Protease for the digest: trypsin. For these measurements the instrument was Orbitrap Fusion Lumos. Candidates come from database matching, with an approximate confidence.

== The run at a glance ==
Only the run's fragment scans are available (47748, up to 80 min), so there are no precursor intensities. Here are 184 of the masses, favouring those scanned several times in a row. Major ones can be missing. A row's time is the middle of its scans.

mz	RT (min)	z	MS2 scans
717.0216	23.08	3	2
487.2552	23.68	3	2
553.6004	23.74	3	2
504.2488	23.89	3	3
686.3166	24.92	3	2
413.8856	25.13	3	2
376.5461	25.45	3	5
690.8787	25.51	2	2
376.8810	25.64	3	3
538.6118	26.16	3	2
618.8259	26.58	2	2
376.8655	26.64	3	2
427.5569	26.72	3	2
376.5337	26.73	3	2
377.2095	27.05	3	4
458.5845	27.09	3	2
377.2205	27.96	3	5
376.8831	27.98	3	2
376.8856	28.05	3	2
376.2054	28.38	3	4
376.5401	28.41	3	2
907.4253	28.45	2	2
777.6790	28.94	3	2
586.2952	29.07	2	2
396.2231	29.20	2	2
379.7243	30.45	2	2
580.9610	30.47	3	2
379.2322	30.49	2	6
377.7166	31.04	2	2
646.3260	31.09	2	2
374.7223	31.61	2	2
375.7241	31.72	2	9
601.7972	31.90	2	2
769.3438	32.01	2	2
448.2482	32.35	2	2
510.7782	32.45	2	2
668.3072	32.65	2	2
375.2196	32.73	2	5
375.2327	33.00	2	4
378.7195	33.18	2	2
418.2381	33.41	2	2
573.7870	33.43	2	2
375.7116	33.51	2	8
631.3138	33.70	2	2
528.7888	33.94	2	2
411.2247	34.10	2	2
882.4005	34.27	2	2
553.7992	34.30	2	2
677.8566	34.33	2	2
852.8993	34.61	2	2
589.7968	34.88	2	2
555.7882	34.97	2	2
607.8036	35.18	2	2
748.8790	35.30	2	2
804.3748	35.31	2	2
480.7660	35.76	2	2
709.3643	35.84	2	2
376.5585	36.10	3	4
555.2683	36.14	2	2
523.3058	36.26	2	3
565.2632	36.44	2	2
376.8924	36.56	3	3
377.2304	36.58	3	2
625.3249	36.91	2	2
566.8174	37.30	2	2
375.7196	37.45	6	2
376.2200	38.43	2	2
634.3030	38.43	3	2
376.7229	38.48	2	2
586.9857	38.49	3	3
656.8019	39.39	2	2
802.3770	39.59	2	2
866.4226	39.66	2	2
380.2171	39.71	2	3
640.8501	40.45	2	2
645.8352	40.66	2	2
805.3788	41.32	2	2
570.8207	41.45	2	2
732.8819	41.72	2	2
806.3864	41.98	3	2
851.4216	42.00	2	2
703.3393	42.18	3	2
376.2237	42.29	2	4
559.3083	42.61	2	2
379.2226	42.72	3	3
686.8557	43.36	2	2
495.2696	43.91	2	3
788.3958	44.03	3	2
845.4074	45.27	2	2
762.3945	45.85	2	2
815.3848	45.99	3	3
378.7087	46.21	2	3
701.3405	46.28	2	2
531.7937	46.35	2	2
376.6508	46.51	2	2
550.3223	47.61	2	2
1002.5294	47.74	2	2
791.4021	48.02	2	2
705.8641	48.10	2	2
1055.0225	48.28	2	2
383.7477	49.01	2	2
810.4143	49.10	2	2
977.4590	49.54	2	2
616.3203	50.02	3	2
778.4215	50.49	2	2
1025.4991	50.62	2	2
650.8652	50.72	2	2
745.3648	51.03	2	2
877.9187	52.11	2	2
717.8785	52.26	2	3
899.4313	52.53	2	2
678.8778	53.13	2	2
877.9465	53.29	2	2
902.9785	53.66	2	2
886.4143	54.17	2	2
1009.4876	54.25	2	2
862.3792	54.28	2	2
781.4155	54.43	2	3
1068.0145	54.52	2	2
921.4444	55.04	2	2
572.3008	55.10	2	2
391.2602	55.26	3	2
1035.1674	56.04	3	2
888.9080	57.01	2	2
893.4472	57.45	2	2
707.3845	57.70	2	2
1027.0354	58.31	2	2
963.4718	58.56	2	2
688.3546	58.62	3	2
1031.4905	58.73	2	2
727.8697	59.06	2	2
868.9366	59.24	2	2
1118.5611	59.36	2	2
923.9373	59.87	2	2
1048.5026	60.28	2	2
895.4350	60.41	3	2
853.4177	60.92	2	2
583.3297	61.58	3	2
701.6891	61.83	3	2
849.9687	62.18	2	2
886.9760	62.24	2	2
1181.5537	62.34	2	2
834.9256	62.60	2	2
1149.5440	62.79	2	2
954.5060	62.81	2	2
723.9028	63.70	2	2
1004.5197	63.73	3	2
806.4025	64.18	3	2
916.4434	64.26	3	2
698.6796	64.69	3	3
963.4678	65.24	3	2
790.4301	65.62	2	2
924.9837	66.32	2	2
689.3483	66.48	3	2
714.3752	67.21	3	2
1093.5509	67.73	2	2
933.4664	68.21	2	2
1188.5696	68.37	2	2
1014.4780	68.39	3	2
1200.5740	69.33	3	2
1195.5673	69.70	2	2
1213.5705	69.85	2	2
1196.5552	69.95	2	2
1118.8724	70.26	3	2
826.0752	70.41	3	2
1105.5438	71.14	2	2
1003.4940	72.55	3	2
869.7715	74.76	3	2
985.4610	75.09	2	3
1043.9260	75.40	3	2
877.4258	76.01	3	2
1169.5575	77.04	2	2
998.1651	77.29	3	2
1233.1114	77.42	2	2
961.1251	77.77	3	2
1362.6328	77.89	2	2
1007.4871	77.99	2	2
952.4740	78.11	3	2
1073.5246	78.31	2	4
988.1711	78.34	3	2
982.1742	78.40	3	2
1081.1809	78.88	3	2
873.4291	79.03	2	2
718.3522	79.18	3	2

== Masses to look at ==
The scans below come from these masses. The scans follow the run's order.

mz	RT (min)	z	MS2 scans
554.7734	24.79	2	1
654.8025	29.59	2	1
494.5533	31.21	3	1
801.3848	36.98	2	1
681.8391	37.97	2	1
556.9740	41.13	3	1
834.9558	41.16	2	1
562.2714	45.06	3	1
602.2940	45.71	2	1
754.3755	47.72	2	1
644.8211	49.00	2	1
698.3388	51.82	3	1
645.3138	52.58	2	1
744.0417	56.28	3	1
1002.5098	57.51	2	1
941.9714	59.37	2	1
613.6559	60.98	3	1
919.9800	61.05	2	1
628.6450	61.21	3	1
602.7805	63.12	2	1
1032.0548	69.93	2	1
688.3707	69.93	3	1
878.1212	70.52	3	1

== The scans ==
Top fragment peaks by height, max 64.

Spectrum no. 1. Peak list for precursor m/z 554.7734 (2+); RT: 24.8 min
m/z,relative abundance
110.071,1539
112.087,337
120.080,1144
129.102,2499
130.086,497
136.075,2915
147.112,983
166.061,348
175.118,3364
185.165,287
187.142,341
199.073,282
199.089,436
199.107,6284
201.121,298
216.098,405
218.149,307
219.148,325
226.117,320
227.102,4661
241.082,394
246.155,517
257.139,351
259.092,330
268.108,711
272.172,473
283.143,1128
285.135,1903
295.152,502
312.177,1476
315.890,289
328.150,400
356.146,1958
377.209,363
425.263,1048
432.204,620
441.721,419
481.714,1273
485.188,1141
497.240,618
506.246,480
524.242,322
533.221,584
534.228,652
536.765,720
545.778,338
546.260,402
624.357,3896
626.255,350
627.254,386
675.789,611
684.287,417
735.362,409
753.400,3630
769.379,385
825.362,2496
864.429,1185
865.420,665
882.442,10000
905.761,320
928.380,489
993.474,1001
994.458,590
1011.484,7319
Annotated peaks:
| m/z | ion |
|---|---|
| 110.071 | Imm-H |
| 112.087 | Imm-R-NH3 |
| 175.118 | y1 |
| 199.107 | a2 |
| 227.102 | b2 |
| 241.082 | internal EE-H2O |
| 259.092 | internal EE |
| 295.152 | y2-NH3 |
| 312.177 | y2 |
| 328.150 | a3 |
| 356.146 | b3 |
| 425.263 | y3 |
| 441.721 | y7++ |
| 485.188 | b4 |
| 497.240 | y8-H2O++ |
| 506.246 | y8++ |
| 546.260 | precursor-NH3++ |
| 624.357 | y5 |
| 684.287 | b6 |
| 753.400 | y6 |
| 864.429 | y7-H2O |
| 865.420 | y7-NH3 |
| 882.442 | y7 |
| 993.474 | y8-H2O |
| 994.458 | y8-NH3 |
| 1011.484 | y8 |
Interpretation: PEEEAQIHR (very strong, 99%)

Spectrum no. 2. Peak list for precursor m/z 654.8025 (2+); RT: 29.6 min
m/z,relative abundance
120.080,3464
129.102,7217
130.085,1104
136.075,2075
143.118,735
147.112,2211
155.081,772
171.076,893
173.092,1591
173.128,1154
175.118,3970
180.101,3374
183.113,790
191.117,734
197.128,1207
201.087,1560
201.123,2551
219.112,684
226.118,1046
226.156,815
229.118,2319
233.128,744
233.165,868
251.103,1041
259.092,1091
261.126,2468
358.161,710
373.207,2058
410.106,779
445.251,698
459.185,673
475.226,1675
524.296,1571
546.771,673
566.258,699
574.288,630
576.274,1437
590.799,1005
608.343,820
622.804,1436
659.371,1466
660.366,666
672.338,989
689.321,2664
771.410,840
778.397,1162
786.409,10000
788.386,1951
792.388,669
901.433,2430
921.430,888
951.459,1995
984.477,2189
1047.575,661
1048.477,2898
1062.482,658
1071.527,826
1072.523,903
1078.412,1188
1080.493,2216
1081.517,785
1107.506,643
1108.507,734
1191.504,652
Annotated peaks:
| m/z | ion |
|---|---|
| 136.075 | Imm-Y |
| 175.118 | y1 |
| 201.123 | a2 |
| 229.118 | b2 |
| 358.161 | b3 |
| 445.251 | y4 |
| 574.288 | y5 |
| 689.321 | y6 |
| 788.386 | y7 |
| 951.459 | y8 |
| 1062.482 | y9-H2O |
| 1080.493 | y9 |
Interpretation: VEEYVDENGVR (strong, 90%)

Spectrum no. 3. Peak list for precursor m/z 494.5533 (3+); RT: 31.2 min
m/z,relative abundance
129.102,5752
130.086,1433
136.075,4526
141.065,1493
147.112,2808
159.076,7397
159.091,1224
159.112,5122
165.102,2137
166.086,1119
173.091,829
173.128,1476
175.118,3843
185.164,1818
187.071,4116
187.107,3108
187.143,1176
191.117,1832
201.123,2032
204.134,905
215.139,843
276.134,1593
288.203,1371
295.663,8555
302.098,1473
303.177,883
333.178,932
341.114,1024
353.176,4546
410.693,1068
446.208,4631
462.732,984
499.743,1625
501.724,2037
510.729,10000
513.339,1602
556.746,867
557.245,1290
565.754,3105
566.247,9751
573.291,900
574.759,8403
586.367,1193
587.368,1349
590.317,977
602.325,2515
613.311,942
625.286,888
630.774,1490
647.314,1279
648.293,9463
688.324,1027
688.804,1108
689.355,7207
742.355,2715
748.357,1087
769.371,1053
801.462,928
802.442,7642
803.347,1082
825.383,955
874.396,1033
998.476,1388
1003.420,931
Annotated peaks:
| m/z | ion |
|---|---|
| 159.076 | a2 |
| 175.118 | y1 |
| 187.071 | b2 |
| 276.134 | internal FQ |
| 295.663 | y4++ |
| 302.098 | internal ADD |
| 303.177 | y2 |
| 353.176 | y5++ |
| 410.693 | y6++ |
| 446.208 | y7++ |
| 501.724 | y8-H2O++ |
| 510.729 | y8++ |
| 565.754 | y9-H2O++ |
| 566.247 | y9-NH3++ |
| 573.291 | y4-NH3 |
| 574.759 | y9++ |
| 590.317 | y4 |
| 648.293 | y10++ |
| 688.324 | y5-NH3 |
| 803.347 | y6-NH3 |
| 1003.420 | y8-NH3 |
Interpretation: DAFQEADDMRQR (very strong, 99%)

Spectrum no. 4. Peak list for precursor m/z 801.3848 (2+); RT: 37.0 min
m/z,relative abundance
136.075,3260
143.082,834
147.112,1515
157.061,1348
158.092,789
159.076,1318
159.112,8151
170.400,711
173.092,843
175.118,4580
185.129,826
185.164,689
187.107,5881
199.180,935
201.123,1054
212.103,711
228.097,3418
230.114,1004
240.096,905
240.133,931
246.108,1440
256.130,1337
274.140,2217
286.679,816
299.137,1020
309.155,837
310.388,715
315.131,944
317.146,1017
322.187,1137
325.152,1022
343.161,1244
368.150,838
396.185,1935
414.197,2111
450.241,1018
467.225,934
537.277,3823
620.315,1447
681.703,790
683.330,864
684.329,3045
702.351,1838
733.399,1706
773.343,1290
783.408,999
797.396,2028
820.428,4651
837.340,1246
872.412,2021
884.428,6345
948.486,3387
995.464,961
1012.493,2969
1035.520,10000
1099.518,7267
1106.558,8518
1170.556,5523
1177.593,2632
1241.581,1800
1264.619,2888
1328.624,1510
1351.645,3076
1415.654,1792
Annotated peaks:
| m/z | ion |
|---|---|
| 143.082 | internal AA |
| 158.092 | y1-NH3 |
| 159.076 | internal SA |
| 159.112 | a2 |
| 175.118 | y1 |
| 187.107 | b2 |
| 201.123 | internal SL |
| 212.103 | internal SAA-H2O |
| 228.097 | internal SSA-H2O |
| 230.114 | internal SAA |
| 246.108 | internal SSA |
| 256.130 | b3-H2O |
| 274.140 | b3 |
| 317.146 | internal SSAA |
| 322.187 | y2 |
| 343.161 | b4-H2O |
| 414.197 | b5-H2O |
| 450.241 | y3 |
| 537.277 | y4 |
| 620.315 | y5-CH4SO |
| 733.399 | y6-CH4SO |
| 797.396 | y6 |
| 820.428 | y7-CH4SO |
| 884.428 | y7 |
| 948.486 | y8-CH4SO |
| 995.464 | y8-NH3 |
| 1012.493 | y8 |
| 1035.520 | y9-CH4SO |
| 1099.518 | y9 |
| 1106.558 | y10-CH4SO |
| 1170.556 | y10 |
| 1177.593 | y11-CH4SO |
| 1264.619 | y12-CH4SO |
| 1328.624 | y12 |
| 1415.654 | y13 |
Interpretation: SVSSAASQSLM(ox)SQFR (very strong, 99%)

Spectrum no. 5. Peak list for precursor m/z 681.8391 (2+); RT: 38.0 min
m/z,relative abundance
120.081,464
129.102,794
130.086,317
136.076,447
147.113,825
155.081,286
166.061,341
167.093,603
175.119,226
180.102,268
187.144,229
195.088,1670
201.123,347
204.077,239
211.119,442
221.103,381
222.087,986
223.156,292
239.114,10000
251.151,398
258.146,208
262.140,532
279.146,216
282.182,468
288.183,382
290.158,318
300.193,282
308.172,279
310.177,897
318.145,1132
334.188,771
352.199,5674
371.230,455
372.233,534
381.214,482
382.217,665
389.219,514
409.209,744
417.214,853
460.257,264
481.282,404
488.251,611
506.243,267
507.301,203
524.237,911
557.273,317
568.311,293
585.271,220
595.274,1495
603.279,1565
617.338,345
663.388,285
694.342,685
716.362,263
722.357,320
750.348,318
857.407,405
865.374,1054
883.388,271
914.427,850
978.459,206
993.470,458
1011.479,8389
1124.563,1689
Annotated peaks:
| m/z | ion |
|---|---|
| 120.081 | Imm-F |
| 129.102 | y1-H2O |
| 130.086 | y1-NH3 |
| 136.076 | Imm-Y |
| 147.113 | y1 |
| 155.081 | internal PG |
| 211.119 | a2 |
| 221.103 | b2-H2O |
| 223.156 | internal HL-CO |
| 239.114 | b2 |
| 251.151 | internal HL |
| 262.140 | y2 |
| 318.145 | internal PGY |
| 334.188 | b3-H2O |
| 352.199 | b3 |
| 409.209 | y3 |
| 417.214 | internal PGYV |
| 488.251 | internal PGYVA |
| 506.243 | y9++ |
| 524.237 | y4 |
| 595.274 | y5 |
| 603.279 | internal PGYVAD |
| 694.342 | y6 |
| 857.407 | y7 |
| 914.427 | y8 |
| 993.470 | y9-H2O |
| 1011.479 | y9 |
| 1124.563 | y10 |
Interpretation: THLPGYVADFDK (very strong, 99%)

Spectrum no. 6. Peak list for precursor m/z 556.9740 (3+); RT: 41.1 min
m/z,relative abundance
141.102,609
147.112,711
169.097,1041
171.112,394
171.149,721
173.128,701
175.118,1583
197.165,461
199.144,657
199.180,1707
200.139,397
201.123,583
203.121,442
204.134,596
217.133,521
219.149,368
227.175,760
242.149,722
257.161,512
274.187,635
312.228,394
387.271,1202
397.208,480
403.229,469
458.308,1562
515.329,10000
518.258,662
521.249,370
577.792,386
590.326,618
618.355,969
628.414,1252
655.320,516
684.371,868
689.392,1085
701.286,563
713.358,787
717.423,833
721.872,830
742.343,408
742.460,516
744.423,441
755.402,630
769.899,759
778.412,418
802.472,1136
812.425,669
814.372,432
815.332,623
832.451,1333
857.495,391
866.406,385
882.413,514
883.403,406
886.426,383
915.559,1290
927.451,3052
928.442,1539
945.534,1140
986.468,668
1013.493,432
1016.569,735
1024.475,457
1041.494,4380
Annotated peaks:
| m/z | ion |
|---|---|
| 171.112 | internal LG |
| 175.118 | y1 |
| 199.180 | a2 |
| 227.175 | b2 |
| 242.149 | internal LGA |
| 257.161 | y2-NH3 |
| 274.187 | y2 |
| 387.271 | y3 |
| 458.308 | y4 |
| 515.329 | y5 |
| 521.249 | b10++ |
| 577.792 | b11++ |
| 628.414 | y6 |
| 684.371 | b6 |
| 713.358 | y14-NH3++ |
| 721.872 | y14++ |
| 742.460 | y7 |
| 755.402 | b7 |
| 769.899 | y15-NH3++ |
| 778.412 | y15++ |
| 812.425 | b8 |
| 927.451 | b9 |
| 1013.493 | a10 |
| 1024.475 | b10-NH3 |
| 1041.494 | b10 |
Interpretation: ILDRGEAGDNLGALVR (very strong, 99%)

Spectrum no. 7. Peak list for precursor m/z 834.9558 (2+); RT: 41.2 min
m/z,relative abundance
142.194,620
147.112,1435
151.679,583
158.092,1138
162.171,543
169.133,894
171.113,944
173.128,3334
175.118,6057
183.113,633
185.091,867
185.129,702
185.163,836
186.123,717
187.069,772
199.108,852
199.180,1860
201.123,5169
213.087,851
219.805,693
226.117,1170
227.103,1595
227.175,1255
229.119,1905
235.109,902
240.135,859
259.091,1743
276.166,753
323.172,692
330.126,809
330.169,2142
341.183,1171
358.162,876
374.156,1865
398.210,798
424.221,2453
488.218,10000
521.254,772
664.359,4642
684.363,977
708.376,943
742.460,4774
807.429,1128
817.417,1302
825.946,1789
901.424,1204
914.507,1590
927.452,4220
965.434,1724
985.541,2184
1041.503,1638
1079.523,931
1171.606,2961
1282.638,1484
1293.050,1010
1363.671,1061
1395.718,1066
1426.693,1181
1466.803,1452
The same neutral mass as scan 6, at another charge and at about the same time. The peaks in common include scan 6's b2, b6, b9, b10, b10++, y1 and y7.
Annotated peaks:
| m/z | ion |
|---|---|
| 158.092 | y1-NH3 |
| 175.118 | y1 |
| 199.180 | a2 |
| 227.175 | b2 |
| 398.210 | b8-NH3++ |
| 521.254 | b10++ |
| 664.359 | y13++ |
| 684.363 | b6 |
| 742.460 | y7 |
| 825.946 | precursor-H2O++ |
| 914.507 | y9 |
| 927.452 | b9 |
| 985.541 | y10 |
| 1041.503 | b10 |
| 1171.606 | y12 |
| 1282.638 | b13 |
| 1395.718 | b14 |
Interpretation: ILDRGEAGDNLGALVR (very strong, 99%)

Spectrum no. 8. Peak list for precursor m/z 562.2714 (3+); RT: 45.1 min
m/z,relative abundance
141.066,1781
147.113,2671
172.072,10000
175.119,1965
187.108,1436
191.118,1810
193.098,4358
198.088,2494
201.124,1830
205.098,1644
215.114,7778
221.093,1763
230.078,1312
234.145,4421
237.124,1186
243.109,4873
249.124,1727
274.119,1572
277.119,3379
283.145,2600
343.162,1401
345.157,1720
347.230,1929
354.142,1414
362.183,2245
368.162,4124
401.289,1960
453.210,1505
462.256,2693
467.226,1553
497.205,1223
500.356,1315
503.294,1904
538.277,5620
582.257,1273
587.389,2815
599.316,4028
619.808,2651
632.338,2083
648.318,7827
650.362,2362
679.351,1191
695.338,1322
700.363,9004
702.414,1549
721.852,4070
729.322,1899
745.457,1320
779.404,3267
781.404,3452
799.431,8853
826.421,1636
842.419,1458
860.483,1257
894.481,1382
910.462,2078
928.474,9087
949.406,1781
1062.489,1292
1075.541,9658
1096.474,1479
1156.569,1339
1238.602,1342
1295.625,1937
Annotated peaks:
| m/z | ion |
|---|---|
| 147.113 | y1 |
| 172.072 | b3 |
| 193.098 | internal GY-CO |
| 201.124 | internal VT |
| 205.098 | internal FG |
| 215.114 | a4 |
| 221.093 | internal GY |
| 234.145 | y2 |
| 243.109 | b4 |
| 249.124 | internal FE-CO |
| 277.119 | internal FE |
| 347.230 | y3 |
| 354.142 | internal THD |
| 368.162 | internal FGY |
| 453.210 | internal VTHD |
| 462.256 | y4 |
| 467.226 | internal EVTH |
| 497.205 | internal GYFE |
| 538.277 | y9++ |
| 599.316 | y5 |
| 619.808 | y10++ |
| 648.318 | y11++ |
| 700.363 | y6 |
| 721.852 | y12++ |
| 799.431 | y7 |
| 910.462 | y8-H2O |
| 928.474 | y8 |
| 1075.541 | y9 |
| 1238.602 | y10 |
| 1295.625 | y11 |
Interpretation: GGGAFGYFEVTHDISK (very strong, 99%)

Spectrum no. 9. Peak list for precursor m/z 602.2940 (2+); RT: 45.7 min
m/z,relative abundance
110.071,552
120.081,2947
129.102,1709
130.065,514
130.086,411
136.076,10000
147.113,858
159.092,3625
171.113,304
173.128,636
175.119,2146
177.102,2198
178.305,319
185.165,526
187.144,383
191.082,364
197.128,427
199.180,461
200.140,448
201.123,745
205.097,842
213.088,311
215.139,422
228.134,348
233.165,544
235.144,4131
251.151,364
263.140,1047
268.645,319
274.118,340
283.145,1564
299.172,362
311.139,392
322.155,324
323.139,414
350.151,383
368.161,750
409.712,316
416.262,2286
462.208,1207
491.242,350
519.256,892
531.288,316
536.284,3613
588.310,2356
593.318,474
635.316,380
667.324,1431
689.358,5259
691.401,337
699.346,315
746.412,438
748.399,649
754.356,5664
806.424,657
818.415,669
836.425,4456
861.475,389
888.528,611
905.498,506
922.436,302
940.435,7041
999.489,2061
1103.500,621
Annotated peaks:
| m/z | ion |
|---|---|
| 120.081 | Imm-F |
| 136.076 | Imm-Y |
| 175.119 | y1 |
| 177.102 | a2 |
| 205.097 | b2 |
| 283.145 | internal FY-CO |
| 311.139 | internal FY |
| 350.151 | b3-H2O |
| 368.161 | b3 |
| 409.712 | y8-H2O++ |
| 416.262 | y4 |
| 491.242 | y9-H2O++ |
| 531.288 | y5 |
| 588.310 | y6 |
| 689.358 | y7 |
| 818.415 | y8-H2O |
| 836.425 | y8 |
| 999.489 | y9 |
Interpretation: GFYFTGDGALR (very strong, 99%)

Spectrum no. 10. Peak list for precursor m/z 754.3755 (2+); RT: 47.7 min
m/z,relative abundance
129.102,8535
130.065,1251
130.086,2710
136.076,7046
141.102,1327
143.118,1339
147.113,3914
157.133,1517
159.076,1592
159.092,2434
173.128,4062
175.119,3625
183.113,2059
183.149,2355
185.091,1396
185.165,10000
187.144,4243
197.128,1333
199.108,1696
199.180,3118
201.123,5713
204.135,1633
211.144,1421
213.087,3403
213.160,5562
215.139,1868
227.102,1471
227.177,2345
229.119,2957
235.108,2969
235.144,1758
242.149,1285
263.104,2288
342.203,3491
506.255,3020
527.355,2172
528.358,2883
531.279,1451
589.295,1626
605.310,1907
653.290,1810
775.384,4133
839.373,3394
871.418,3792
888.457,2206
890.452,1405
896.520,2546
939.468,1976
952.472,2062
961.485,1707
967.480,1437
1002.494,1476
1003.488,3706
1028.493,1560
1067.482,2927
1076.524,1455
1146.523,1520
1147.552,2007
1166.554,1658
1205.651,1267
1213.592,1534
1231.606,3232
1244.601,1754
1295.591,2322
Annotated peaks:
| m/z | ion |
|---|---|
| 129.102 | y1-H2O |
| 130.086 | y1-NH3 |
| 147.113 | y1 |
| 159.092 | Imm-W |
| 185.165 | a2 |
| 213.160 | b2 |
| 342.203 | b3 |
| 506.255 | y6 |
| 589.295 | y7-CH4SO |
| 653.290 | y7 |
| 839.373 | y8 |
| 888.457 | y9-CH4SO |
| 1002.494 | b8 |
| 1003.488 | y10-CH4SO |
| 1067.482 | y10 |
| 1166.554 | y11 |
| 1295.591 | y12 |
Interpretation: LVEVDLWM(ox)SGGGTK (very strong, 99%)

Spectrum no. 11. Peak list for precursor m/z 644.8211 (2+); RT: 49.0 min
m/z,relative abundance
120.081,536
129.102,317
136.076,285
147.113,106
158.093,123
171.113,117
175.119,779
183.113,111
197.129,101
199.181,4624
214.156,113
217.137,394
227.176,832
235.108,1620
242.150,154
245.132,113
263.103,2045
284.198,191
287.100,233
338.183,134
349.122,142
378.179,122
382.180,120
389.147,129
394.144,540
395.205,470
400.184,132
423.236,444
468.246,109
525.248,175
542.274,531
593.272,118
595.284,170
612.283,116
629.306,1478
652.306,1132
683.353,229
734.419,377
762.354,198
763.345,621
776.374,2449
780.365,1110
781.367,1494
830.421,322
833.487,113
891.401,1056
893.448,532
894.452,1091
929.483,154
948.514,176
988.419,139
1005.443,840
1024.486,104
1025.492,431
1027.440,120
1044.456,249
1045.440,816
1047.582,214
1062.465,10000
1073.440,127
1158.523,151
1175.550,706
Annotated peaks:
| m/z | ion |
|---|---|
| 120.081 | Imm-F |
| 136.076 | Imm-Y |
| 158.093 | y1-NH3 |
| 171.113 | internal IG |
| 175.119 | y1 |
| 199.181 | a2 |
| 227.176 | b2 |
| 235.108 | internal FS |
| 263.103 | internal N(deam)F |
| 284.198 | b3 |
| 287.100 | internal GNN(deam) |
| 338.183 | y2 |
| 378.179 | y3-NH3 |
| 382.180 | internal FSF |
| 395.205 | y3 |
| 400.184 | internal IGNN(deam) |
| 525.248 | y4-NH3 |
| 542.274 | y4 |
| 612.283 | y5-NH3 |
| 629.306 | y5 |
| 776.374 | y6 |
| 891.401 | y7 |
| 988.419 | y8-NH3 |
| 1005.443 | y8 |
| 1044.456 | y9-H2O |
| 1045.440 | y9-NH3 |
| 1062.465 | y9 |
| 1158.523 | y10-NH3 |
| 1175.550 | y10 |
Interpretation: LIGNN(deam)FSFGYR (very strong, 98%)

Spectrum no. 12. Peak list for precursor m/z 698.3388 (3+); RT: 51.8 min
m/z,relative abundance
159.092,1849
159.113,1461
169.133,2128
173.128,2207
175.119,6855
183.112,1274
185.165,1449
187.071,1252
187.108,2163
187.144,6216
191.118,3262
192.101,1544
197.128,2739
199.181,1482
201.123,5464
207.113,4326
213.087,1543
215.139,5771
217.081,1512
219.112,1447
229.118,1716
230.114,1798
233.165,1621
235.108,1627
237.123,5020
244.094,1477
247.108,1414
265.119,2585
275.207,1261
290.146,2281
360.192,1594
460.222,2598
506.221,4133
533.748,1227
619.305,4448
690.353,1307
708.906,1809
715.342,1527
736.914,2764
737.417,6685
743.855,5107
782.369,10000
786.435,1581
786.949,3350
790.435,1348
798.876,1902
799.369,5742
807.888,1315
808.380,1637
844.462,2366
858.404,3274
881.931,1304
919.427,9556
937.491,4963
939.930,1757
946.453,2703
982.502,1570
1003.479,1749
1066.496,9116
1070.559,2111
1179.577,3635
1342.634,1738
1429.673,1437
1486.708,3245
Annotated peaks:
| m/z | ion |
|---|---|
| 173.128 | internal IS-CO |
| 175.119 | y1 |
| 183.112 | internal IS-H2O |
| 187.144 | a2 |
| 197.128 | b2-H2O |
| 201.123 | internal IS |
| 215.139 | b2 |
| 217.081 | internal SE |
| 230.114 | internal TQ |
| 237.123 | internal TY-CO |
| 247.108 | internal TY-H2O |
| 265.119 | internal TY |
| 290.146 | y2 |
| 360.192 | b3-H2O |
| 460.222 | y7++ |
| 506.221 | y4 |
| 533.748 | y8++ |
| 619.305 | y5 |
| 715.342 | y11++ |
| 743.855 | y12++ |
| 782.369 | y6 |
| 798.876 | y13-H2O++ |
| 799.369 | y13-NH3++ |
| 807.888 | y13++ |
| 858.404 | y14++ |
| 919.427 | y7 |
| 939.930 | y15++ |
| 1066.496 | y8 |
| 1179.577 | y9 |
| 1342.634 | y10 |
| 1429.673 | y11 |
| 1486.708 | y12 |
Interpretation: LTYTQGSYLFHYISEDR (very strong, 99%)

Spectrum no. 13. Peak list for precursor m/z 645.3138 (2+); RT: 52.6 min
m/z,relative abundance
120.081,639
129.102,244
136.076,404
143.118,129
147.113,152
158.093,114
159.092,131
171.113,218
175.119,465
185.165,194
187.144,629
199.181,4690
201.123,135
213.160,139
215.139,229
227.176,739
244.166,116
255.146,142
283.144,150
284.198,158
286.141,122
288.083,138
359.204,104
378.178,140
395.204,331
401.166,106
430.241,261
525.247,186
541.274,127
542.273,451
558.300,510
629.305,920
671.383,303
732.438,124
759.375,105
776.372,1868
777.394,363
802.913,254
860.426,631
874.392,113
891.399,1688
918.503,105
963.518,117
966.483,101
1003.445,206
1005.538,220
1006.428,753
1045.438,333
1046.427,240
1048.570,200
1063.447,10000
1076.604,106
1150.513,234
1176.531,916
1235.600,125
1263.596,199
Relative to scan 11, the neutral mass is about 0.99 Da heavier. Shared peaks include scan 11's b2, b3, y1, y3, y4, y5, y6 and y7. Moved by the same mass: that scan's y8 to 1006.428, y9 to 1063.447, y10 to 1176.531.
Annotated peaks:
| m/z | ion |
|---|---|
| 120.081 | Imm-F |
| 136.076 | Imm-Y |
| 143.118 | internal IG-CO |
| 158.093 | y1-NH3 |
| 171.113 | internal IG |
| 175.119 | y1 |
| 199.181 | a2 |
| 227.176 | b2 |
| 284.198 | b3 |
| 286.141 | internal IGN(deam) |
| 288.083 | internal GN(deam)N(deam) |
| 378.178 | y3-NH3 |
| 395.204 | y3 |
| 401.166 | internal IGN(deam)N(deam) |
| 525.247 | y4-NH3 |
| 542.273 | y4 |
| 629.305 | y5 |
| 776.372 | y6 |
| 891.399 | y7 |
| 1006.428 | y8 |
| 1045.438 | y9-H2O |
| 1046.427 | y9-NH3 |
| 1063.447 | y9 |
| 1176.531 | y10 |
Interpretation: LIGN(deam)N(deam)FSFGYR (very strong, 99%)

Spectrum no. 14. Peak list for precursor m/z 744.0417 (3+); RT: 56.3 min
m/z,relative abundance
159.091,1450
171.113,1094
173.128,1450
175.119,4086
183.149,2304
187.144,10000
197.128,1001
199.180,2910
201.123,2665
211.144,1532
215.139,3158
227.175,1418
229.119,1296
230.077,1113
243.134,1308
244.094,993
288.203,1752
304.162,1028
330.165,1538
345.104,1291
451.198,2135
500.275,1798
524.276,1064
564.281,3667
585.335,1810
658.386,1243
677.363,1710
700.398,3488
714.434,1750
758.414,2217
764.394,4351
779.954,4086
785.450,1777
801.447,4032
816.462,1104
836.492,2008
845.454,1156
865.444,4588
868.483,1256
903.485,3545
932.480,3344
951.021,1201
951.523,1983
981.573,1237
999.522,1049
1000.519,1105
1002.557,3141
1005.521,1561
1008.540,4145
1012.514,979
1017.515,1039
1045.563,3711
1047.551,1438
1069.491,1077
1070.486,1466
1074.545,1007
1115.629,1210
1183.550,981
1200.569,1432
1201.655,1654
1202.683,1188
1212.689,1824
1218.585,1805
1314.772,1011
Annotated peaks:
| m/z | ion |
|---|---|
| 175.119 | y1 |
| 199.180 | a2 |
| 227.175 | b2 |
| 304.162 | y2 |
| 451.198 | y3 |
| 564.281 | y4 |
| 677.363 | y5 |
| 700.398 | y6-CH4SO |
| 764.394 | y6 |
| 801.447 | y7-CH4SO |
| 865.444 | y7 |
| 1012.514 | y8 |
| 1017.515 | b10 |
| 1074.545 | b11 |
| 1200.569 | b13-H2O |
| 1218.585 | b13 |
Interpretation: LIFHSFGGGTGSGFTSLLM(ox)ER (very strong, 99%)

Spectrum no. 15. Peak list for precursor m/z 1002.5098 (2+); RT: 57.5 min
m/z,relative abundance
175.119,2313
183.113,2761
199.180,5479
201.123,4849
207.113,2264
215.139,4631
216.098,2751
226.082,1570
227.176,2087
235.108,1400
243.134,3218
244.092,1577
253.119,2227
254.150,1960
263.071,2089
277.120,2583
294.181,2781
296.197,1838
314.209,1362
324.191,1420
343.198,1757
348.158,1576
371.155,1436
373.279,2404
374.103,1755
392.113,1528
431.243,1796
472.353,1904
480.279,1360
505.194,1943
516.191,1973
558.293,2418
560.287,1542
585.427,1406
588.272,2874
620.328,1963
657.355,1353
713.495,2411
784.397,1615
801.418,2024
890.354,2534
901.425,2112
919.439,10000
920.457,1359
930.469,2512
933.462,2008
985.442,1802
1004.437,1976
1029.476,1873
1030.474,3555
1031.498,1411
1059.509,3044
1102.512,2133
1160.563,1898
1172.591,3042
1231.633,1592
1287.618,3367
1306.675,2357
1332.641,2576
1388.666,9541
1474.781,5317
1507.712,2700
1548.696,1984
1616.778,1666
Annotated peaks:
| m/z | ion |
|---|---|
| 199.180 | a2 |
| 227.176 | b2 |
| 294.181 | y2 |
| 296.197 | b3-H2O |
| 314.209 | b3 |
| 558.293 | y4 |
| 657.355 | y5 |
| 933.462 | y7 |
| 1332.641 | y12 |
| 1548.696 | y14 |
Interpretation: IISAASEGGAN(deam)VFEVTYFK (moderate, 70%)

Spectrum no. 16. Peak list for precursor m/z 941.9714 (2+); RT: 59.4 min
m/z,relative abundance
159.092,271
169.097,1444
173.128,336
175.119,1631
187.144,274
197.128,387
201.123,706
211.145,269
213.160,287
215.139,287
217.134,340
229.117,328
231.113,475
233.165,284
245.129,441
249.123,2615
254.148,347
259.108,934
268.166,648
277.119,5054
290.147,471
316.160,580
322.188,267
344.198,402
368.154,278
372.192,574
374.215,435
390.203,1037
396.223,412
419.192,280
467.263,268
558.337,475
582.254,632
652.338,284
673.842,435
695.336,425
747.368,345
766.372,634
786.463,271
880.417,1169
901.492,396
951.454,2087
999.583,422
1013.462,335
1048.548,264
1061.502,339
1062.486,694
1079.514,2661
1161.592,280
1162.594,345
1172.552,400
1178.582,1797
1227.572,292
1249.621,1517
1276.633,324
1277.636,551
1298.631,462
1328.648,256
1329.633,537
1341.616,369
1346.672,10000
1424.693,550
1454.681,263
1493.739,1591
Annotated peaks:
| m/z | ion |
|---|---|
| 169.097 | internal PA |
| 175.119 | y1 |
| 217.134 | internal FP-CO |
| 245.129 | internal FP |
| 249.123 | a2 |
| 259.108 | b2-H2O |
| 268.166 | internal PAV |
| 277.119 | b2 |
| 290.147 | y2 |
| 372.192 | b3-H2O |
| 390.203 | b3 |
| 396.223 | internal PAVQ |
| 419.192 | y3 |
| 467.263 | internal PAVQA |
| 582.254 | y4 |
| 673.842 | y12++ |
| 695.336 | y5 |
| 747.368 | y13++ |
| 766.372 | y6 |
| 880.417 | y7 |
| 951.454 | y8 |
| 1061.502 | y9-H2O |
| 1062.486 | y9-NH3 |
| 1079.514 | y9 |
| 1178.582 | y10 |
| 1249.621 | y11 |
| 1329.633 | y12-NH3 |
| 1346.672 | y12 |
| 1493.739 | y13 |
Interpretation: EFIFPAVQANAIYEDR (very strong, 99%)

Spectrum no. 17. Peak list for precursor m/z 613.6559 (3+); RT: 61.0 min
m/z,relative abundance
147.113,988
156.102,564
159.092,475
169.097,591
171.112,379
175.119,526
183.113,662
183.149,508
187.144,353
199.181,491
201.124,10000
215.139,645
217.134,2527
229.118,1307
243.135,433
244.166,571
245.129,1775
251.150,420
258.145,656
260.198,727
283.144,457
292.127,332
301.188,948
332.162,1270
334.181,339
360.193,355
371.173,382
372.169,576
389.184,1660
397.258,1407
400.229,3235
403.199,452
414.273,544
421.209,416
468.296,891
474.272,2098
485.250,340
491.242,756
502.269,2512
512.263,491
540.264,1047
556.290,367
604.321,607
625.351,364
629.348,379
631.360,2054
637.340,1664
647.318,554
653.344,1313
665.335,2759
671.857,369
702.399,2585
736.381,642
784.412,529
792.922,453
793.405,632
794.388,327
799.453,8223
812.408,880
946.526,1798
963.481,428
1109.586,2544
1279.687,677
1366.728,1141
Annotated peaks:
| m/z | ion |
|---|---|
| 147.113 | y1 |
| 169.097 | internal PA |
| 171.112 | internal GI |
| 201.124 | a2 |
| 217.134 | internal PF-CO |
| 229.118 | b2 |
| 245.129 | internal PF |
| 251.150 | internal HL |
| 258.145 | internal SGI |
| 260.198 | y2 |
| 332.162 | internal PFS |
| 334.181 | internal GIY |
| 372.169 | internal YAH |
| 389.184 | internal PFSG |
| 397.258 | y3 |
| 400.229 | y7++ |
| 403.199 | internal PAYA |
| 421.209 | internal SGIY |
| 468.296 | y4 |
| 485.250 | internal YAHL |
| 502.269 | internal PFSGI |
| 631.360 | y5 |
| 653.344 | internal PAYAHL |
| 665.335 | internal PFSGIY |
| 702.399 | y6 |
| 799.453 | y7 |
| 946.526 | y8 |
| 1109.586 | y9 |
| 1279.687 | y11 |
| 1366.728 | y12 |
Interpretation: DIPFSGIYFPAYAHLK (very strong, 99%)

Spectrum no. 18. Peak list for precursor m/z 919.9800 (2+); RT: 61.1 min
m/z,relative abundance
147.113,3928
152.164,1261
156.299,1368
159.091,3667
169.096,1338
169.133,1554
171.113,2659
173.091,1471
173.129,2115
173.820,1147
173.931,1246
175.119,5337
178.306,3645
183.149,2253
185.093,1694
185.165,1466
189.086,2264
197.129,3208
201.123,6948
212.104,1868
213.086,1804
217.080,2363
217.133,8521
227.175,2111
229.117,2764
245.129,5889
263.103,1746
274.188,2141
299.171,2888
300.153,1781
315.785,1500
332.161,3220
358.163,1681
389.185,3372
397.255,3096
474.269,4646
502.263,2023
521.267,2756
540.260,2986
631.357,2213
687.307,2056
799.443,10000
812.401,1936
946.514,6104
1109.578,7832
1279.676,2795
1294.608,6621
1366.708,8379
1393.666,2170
The same neutral mass as scan 17, at another charge and at about the same time. The peaks in common include that scan's y1, y3, y5, y7, y8, y9, y11 and y12.
Annotated peaks:
| m/z | ion |
|---|---|
| 147.113 | y1 |
| 201.123 | a2 |
| 229.117 | b2 |
| 332.161 | internal PFS |
| 397.255 | y3 |
| 502.263 | internal PFSGI |
| 631.357 | y5 |
| 799.443 | y7 |
| 946.514 | y8 |
| 1109.578 | y9 |
| 1279.676 | y11 |
| 1366.708 | y12 |
Interpretation: DIPFSGIYFPAYAHLK (very strong, 99%)

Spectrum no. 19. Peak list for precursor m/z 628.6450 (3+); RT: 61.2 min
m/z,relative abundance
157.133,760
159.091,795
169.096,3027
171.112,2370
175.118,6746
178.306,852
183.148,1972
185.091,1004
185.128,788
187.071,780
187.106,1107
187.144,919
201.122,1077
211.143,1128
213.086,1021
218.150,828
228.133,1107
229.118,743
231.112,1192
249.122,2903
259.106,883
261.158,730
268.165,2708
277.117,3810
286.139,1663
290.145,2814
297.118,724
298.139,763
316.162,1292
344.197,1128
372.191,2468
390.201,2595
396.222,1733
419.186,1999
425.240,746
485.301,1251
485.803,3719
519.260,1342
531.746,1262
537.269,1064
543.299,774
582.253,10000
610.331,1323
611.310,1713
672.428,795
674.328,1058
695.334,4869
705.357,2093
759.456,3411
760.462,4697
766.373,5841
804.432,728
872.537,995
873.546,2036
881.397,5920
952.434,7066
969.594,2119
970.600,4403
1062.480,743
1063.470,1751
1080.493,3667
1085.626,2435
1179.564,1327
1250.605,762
Relative to scan 16, the neutral mass is about 0.98 Da heavier. The peaks in common include scan 16's b2, b3, y1, y2, y3, y4, y5 and y6. Moved by the same mass: scan 16's y7 to 881.397, y8 to 952.434, y9 to 1080.493, y10 to 1179.564, y11 to 1250.605.
Annotated peaks:
| m/z | ion |
|---|---|
| 157.133 | internal AI-CO |
| 169.096 | internal PA |
| 171.112 | internal AV |
| 175.118 | y1 |
| 185.128 | internal AI |
| 187.071 | internal AN(deam) |
| 228.133 | internal VQ |
| 249.122 | a2 |
| 259.106 | b2-H2O |
| 261.158 | internal FI |
| 268.165 | internal PAV |
| 277.117 | b2 |
| 290.145 | y2 |
| 316.162 | internal FPA |
| 372.191 | b3-H2O |
| 390.201 | b3 |
| 396.222 | internal PAVQ |
| 419.186 | y3 |
| 519.260 | b4-H2O |
| 531.746 | y9-H2O++ |
| 537.269 | b4 |
| 582.253 | y4 |
| 674.328 | y12++ |
| 695.334 | y5 |
| 705.357 | b6 |
| 766.373 | y6 |
| 804.432 | b7 |
| 881.397 | y7 |
| 952.434 | y8 |
| 1062.480 | y9-H2O |
| 1063.470 | y9-NH3 |
| 1080.493 | y9 |
| 1179.564 | y10 |
| 1250.605 | y11 |
Interpretation: EFIFPAVQAN(deam)AIYEDR (very strong, 99%)

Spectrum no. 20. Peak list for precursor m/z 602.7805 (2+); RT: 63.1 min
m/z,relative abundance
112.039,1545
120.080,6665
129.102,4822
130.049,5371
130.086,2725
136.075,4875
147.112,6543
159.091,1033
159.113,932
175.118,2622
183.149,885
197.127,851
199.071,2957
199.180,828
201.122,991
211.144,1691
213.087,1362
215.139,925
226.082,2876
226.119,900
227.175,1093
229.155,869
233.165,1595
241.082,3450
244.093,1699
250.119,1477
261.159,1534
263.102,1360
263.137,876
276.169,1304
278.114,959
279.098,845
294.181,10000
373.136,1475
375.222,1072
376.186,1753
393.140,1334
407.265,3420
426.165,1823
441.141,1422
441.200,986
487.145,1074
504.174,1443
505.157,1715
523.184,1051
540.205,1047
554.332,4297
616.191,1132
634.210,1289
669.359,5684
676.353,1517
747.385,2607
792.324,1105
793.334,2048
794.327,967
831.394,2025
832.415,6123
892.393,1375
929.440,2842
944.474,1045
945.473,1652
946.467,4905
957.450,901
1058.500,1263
Annotated peaks:
| m/z | ion |
|---|---|
| 120.080 | Imm-F |
| 129.102 | y1-H2O |
| 130.049 | b1 |
| 130.086 | y1-NH3 |
| 136.075 | Imm-Y |
| 147.112 | y1 |
| 226.082 | internal EN-H2O |
| 233.165 | internal FL-CO |
| 241.082 | b2-H2O |
| 244.093 | internal EN |
| 250.119 | internal NY-CO |
| 261.159 | internal FL |
| 263.102 | internal DF |
| 276.169 | y2-H2O |
| 278.114 | internal NY |
| 279.098 | internal YD |
| 294.181 | y2 |
| 373.136 | b3 |
| 376.186 | internal DFL |
| 393.140 | internal NYD |
| 407.265 | y3 |
| 426.165 | internal YDF |
| 540.205 | internal NYDF |
| 554.332 | y4 |
| 669.359 | y5 |
| 832.415 | y6 |
| 929.440 | y7-NH3 |
| 946.467 | y7 |
Interpretation: (ac)-SENYDFLFK (very strong, 99%)

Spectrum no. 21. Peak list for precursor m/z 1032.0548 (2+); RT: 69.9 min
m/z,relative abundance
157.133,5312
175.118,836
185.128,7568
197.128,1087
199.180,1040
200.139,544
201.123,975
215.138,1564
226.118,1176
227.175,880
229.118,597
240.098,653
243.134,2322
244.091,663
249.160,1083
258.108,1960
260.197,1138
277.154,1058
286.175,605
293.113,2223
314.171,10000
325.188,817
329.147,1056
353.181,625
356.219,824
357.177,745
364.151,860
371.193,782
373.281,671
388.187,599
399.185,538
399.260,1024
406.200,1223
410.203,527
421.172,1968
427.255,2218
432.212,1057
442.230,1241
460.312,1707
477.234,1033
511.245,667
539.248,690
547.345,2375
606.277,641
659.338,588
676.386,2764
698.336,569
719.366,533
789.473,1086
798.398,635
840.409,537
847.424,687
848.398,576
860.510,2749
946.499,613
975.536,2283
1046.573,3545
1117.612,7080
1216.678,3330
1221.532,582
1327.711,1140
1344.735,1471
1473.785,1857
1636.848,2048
Annotated peaks:
| m/z | ion |
|---|---|
| 157.133 | a2 |
| 185.128 | b2 |
| 199.180 | internal IL-CO |
| 201.123 | internal SI |
| 215.138 | internal IE-CO |
| 227.175 | internal IL |
| 240.098 | internal EQ-H2O |
| 243.134 | internal IE |
| 249.160 | internal IY-CO |
| 258.108 | internal EQ |
| 260.197 | y2 |
| 277.154 | internal IY |
| 286.175 | a3 |
| 293.113 | internal YE |
| 314.171 | b3 |
| 329.147 | internal AADA |
| 356.219 | internal IEI |
| 357.177 | internal EQV |
| 371.193 | internal ADAI |
| 373.281 | y3 |
| 388.187 | internal EIY-H2O |
| 399.260 | a4 |
| 406.200 | internal EIY |
| 421.172 | internal YEQ |
| 427.255 | b4 |
| 460.312 | y4 |
| 547.345 | y5 |
| 676.386 | y6 |
| 719.366 | b6 |
| 789.473 | y7 |
| 847.424 | b7 |
| 860.510 | y8 |
| 975.536 | y9 |
| 1046.573 | y10 |
| 1117.612 | y11 |
| 1216.678 | y12 |
| 1327.711 | y13-NH3 |
| 1344.735 | y13 |
| 1473.785 | y14 |
| 1636.848 | y15 |
Interpretation: AIEIYEQVAADAIESSILK (weak, 50%) or AIEIYEQVAADAIESSLLK (weak, 50%)
I/L variants: identical fragment masses.

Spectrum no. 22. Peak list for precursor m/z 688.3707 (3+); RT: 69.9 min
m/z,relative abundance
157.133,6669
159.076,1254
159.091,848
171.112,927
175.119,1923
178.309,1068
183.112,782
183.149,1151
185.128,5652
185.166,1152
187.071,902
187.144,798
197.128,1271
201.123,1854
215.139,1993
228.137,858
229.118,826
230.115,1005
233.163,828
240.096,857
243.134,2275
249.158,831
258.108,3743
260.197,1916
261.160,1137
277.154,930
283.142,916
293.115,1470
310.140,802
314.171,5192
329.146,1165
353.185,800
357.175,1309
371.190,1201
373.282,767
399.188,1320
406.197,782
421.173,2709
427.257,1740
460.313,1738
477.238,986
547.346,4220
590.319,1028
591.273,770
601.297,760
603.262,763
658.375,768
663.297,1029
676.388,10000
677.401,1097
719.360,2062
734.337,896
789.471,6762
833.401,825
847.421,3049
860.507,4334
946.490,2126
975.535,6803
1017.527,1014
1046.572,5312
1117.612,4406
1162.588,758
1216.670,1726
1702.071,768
Annotated peaks:
| m/z | ion |
|---|---|
| 157.133 | a2 |
| 159.076 | internal AD-CO |
| 171.112 | internal VA |
| 183.112 | internal SI-H2O |
| 185.128 | b2 |
| 187.071 | internal AD |
| 187.144 | y3++ |
| 201.123 | internal SI |
| 215.139 | internal IE-CO |
| 230.115 | internal EQ-CO |
| 240.096 | internal EQ-H2O |
| 243.134 | internal IE |
| 249.158 | internal IY-CO |
| 258.108 | internal EQ |
| 260.197 | y2 |
| 277.154 | internal IY |
| 293.115 | internal YE |
| 314.171 | b3 |
| 329.146 | internal AADA |
| 357.175 | internal EQV |
| 371.190 | internal ADAI |
| 373.282 | y3 |
| 406.197 | internal EIY |
| 421.173 | internal YEQ |
| 427.257 | b4 |
| 460.313 | y4 |
| 547.346 | y5 |
| 590.319 | b5 |
| 658.375 | y6-H2O |
| 676.388 | y6 |
| 719.360 | b6 |
| 789.471 | y7 |
| 847.421 | b7 |
| 860.507 | y8 |
| 946.490 | b8 |
| 975.535 | y9 |
| 1017.527 | b9 |
| 1046.572 | y10 |
| 1117.612 | y11 |
| 1216.670 | y12 |
Interpretation: AIEIYEQVAADAIESSILK (weak, 50%) or AIEIYEQVAADAIESSLLK (weak, 50%)
I/L variants: identical fragment masses.

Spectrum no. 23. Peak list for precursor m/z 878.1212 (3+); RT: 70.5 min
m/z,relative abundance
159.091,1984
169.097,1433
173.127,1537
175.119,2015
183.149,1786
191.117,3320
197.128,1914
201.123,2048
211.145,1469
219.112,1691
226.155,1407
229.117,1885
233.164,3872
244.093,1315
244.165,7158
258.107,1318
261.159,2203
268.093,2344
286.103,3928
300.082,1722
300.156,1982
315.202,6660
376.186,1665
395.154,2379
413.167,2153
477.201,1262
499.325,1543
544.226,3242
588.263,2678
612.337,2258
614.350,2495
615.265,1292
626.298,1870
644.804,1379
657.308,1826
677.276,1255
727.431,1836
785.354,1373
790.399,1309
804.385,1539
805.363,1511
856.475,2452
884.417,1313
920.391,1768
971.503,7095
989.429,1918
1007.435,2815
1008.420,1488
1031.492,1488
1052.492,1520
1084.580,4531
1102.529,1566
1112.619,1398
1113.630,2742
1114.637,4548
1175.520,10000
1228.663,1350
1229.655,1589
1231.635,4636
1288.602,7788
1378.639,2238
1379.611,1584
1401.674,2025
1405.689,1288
Annotated peaks:
| m/z | ion |
|---|---|
| 169.097 | internal PA |
| 191.117 | a2 |
| 201.123 | internal ID-CO |
| 219.112 | b2 |
| 226.155 | y2-H2O |
| 229.117 | internal ID |
| 233.164 | internal IF-CO |
| 244.165 | y2 |
| 261.159 | internal IF |
| 300.156 | internal IDA |
| 315.202 | y3 |
| 376.186 | internal FID |
| 477.201 | b4 |
| 499.325 | y5 |
| 544.226 | b10-NH3++ |
| 588.263 | b11++ |
| 614.350 | y6 |
| 644.804 | b12++ |
| 677.276 | b6 |
| 727.431 | y7 |
| 805.363 | b7 |
| 856.475 | y8 |
| 920.391 | b8 |
| 971.503 | y9 |
| 989.429 | b9-H2O |
| 1007.435 | b9 |
| 1084.580 | y10 |
| 1175.520 | b11 |
| 1288.602 | b12 |
| 1401.674 | b13 |
Interpretation: AFEEAEKN(deam)SPAIIFIDEIDAIAPK (very strong, 98%)

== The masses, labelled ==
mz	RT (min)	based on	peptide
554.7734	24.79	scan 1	PEEEAQIHR
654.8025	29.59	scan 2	VEEYVDENGVR
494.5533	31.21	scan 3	DAFQEADDMRQR
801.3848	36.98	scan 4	SVSSAASQSLM(ox)SQFR
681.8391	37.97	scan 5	THLPGYVADFDK
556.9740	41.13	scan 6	ILDRGEAGDNLGALVR
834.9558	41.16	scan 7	ILDRGEAGDNLGALVR
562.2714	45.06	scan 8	GGGAFGYFEVTHDISK
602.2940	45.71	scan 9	GFYFTGDGALR
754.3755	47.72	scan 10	LVEVDLWM(ox)SGGGTK
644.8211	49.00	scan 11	LIGNN(deam)FSFGYR
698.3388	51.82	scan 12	LTYTQGSYLFHYISEDR
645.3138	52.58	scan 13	LIGN(deam)N(deam)FSFGYR
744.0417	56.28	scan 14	LIFHSFGGGTGSGFTSLLM(ox)ER
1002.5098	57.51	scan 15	IISAASEGGAN(deam)VFEVTYFK (uncertain)
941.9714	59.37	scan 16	EFIFPAVQANAIYEDR
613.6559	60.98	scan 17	DIPFSGIYFPAYAHLK
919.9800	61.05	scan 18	DIPFSGIYFPAYAHLK
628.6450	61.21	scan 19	EFIFPAVQAN(deam)AIYEDR
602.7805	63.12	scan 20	(ac)-SENYDFLFK
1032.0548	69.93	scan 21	AIEIYEQVAADAIESSILK (I or L uncertain)
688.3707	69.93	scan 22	AIEIYEQVAADAIESSILK (I or L uncertain)
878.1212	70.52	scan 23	AFEEAEKN(deam)SPAIIFIDEIDAIAPK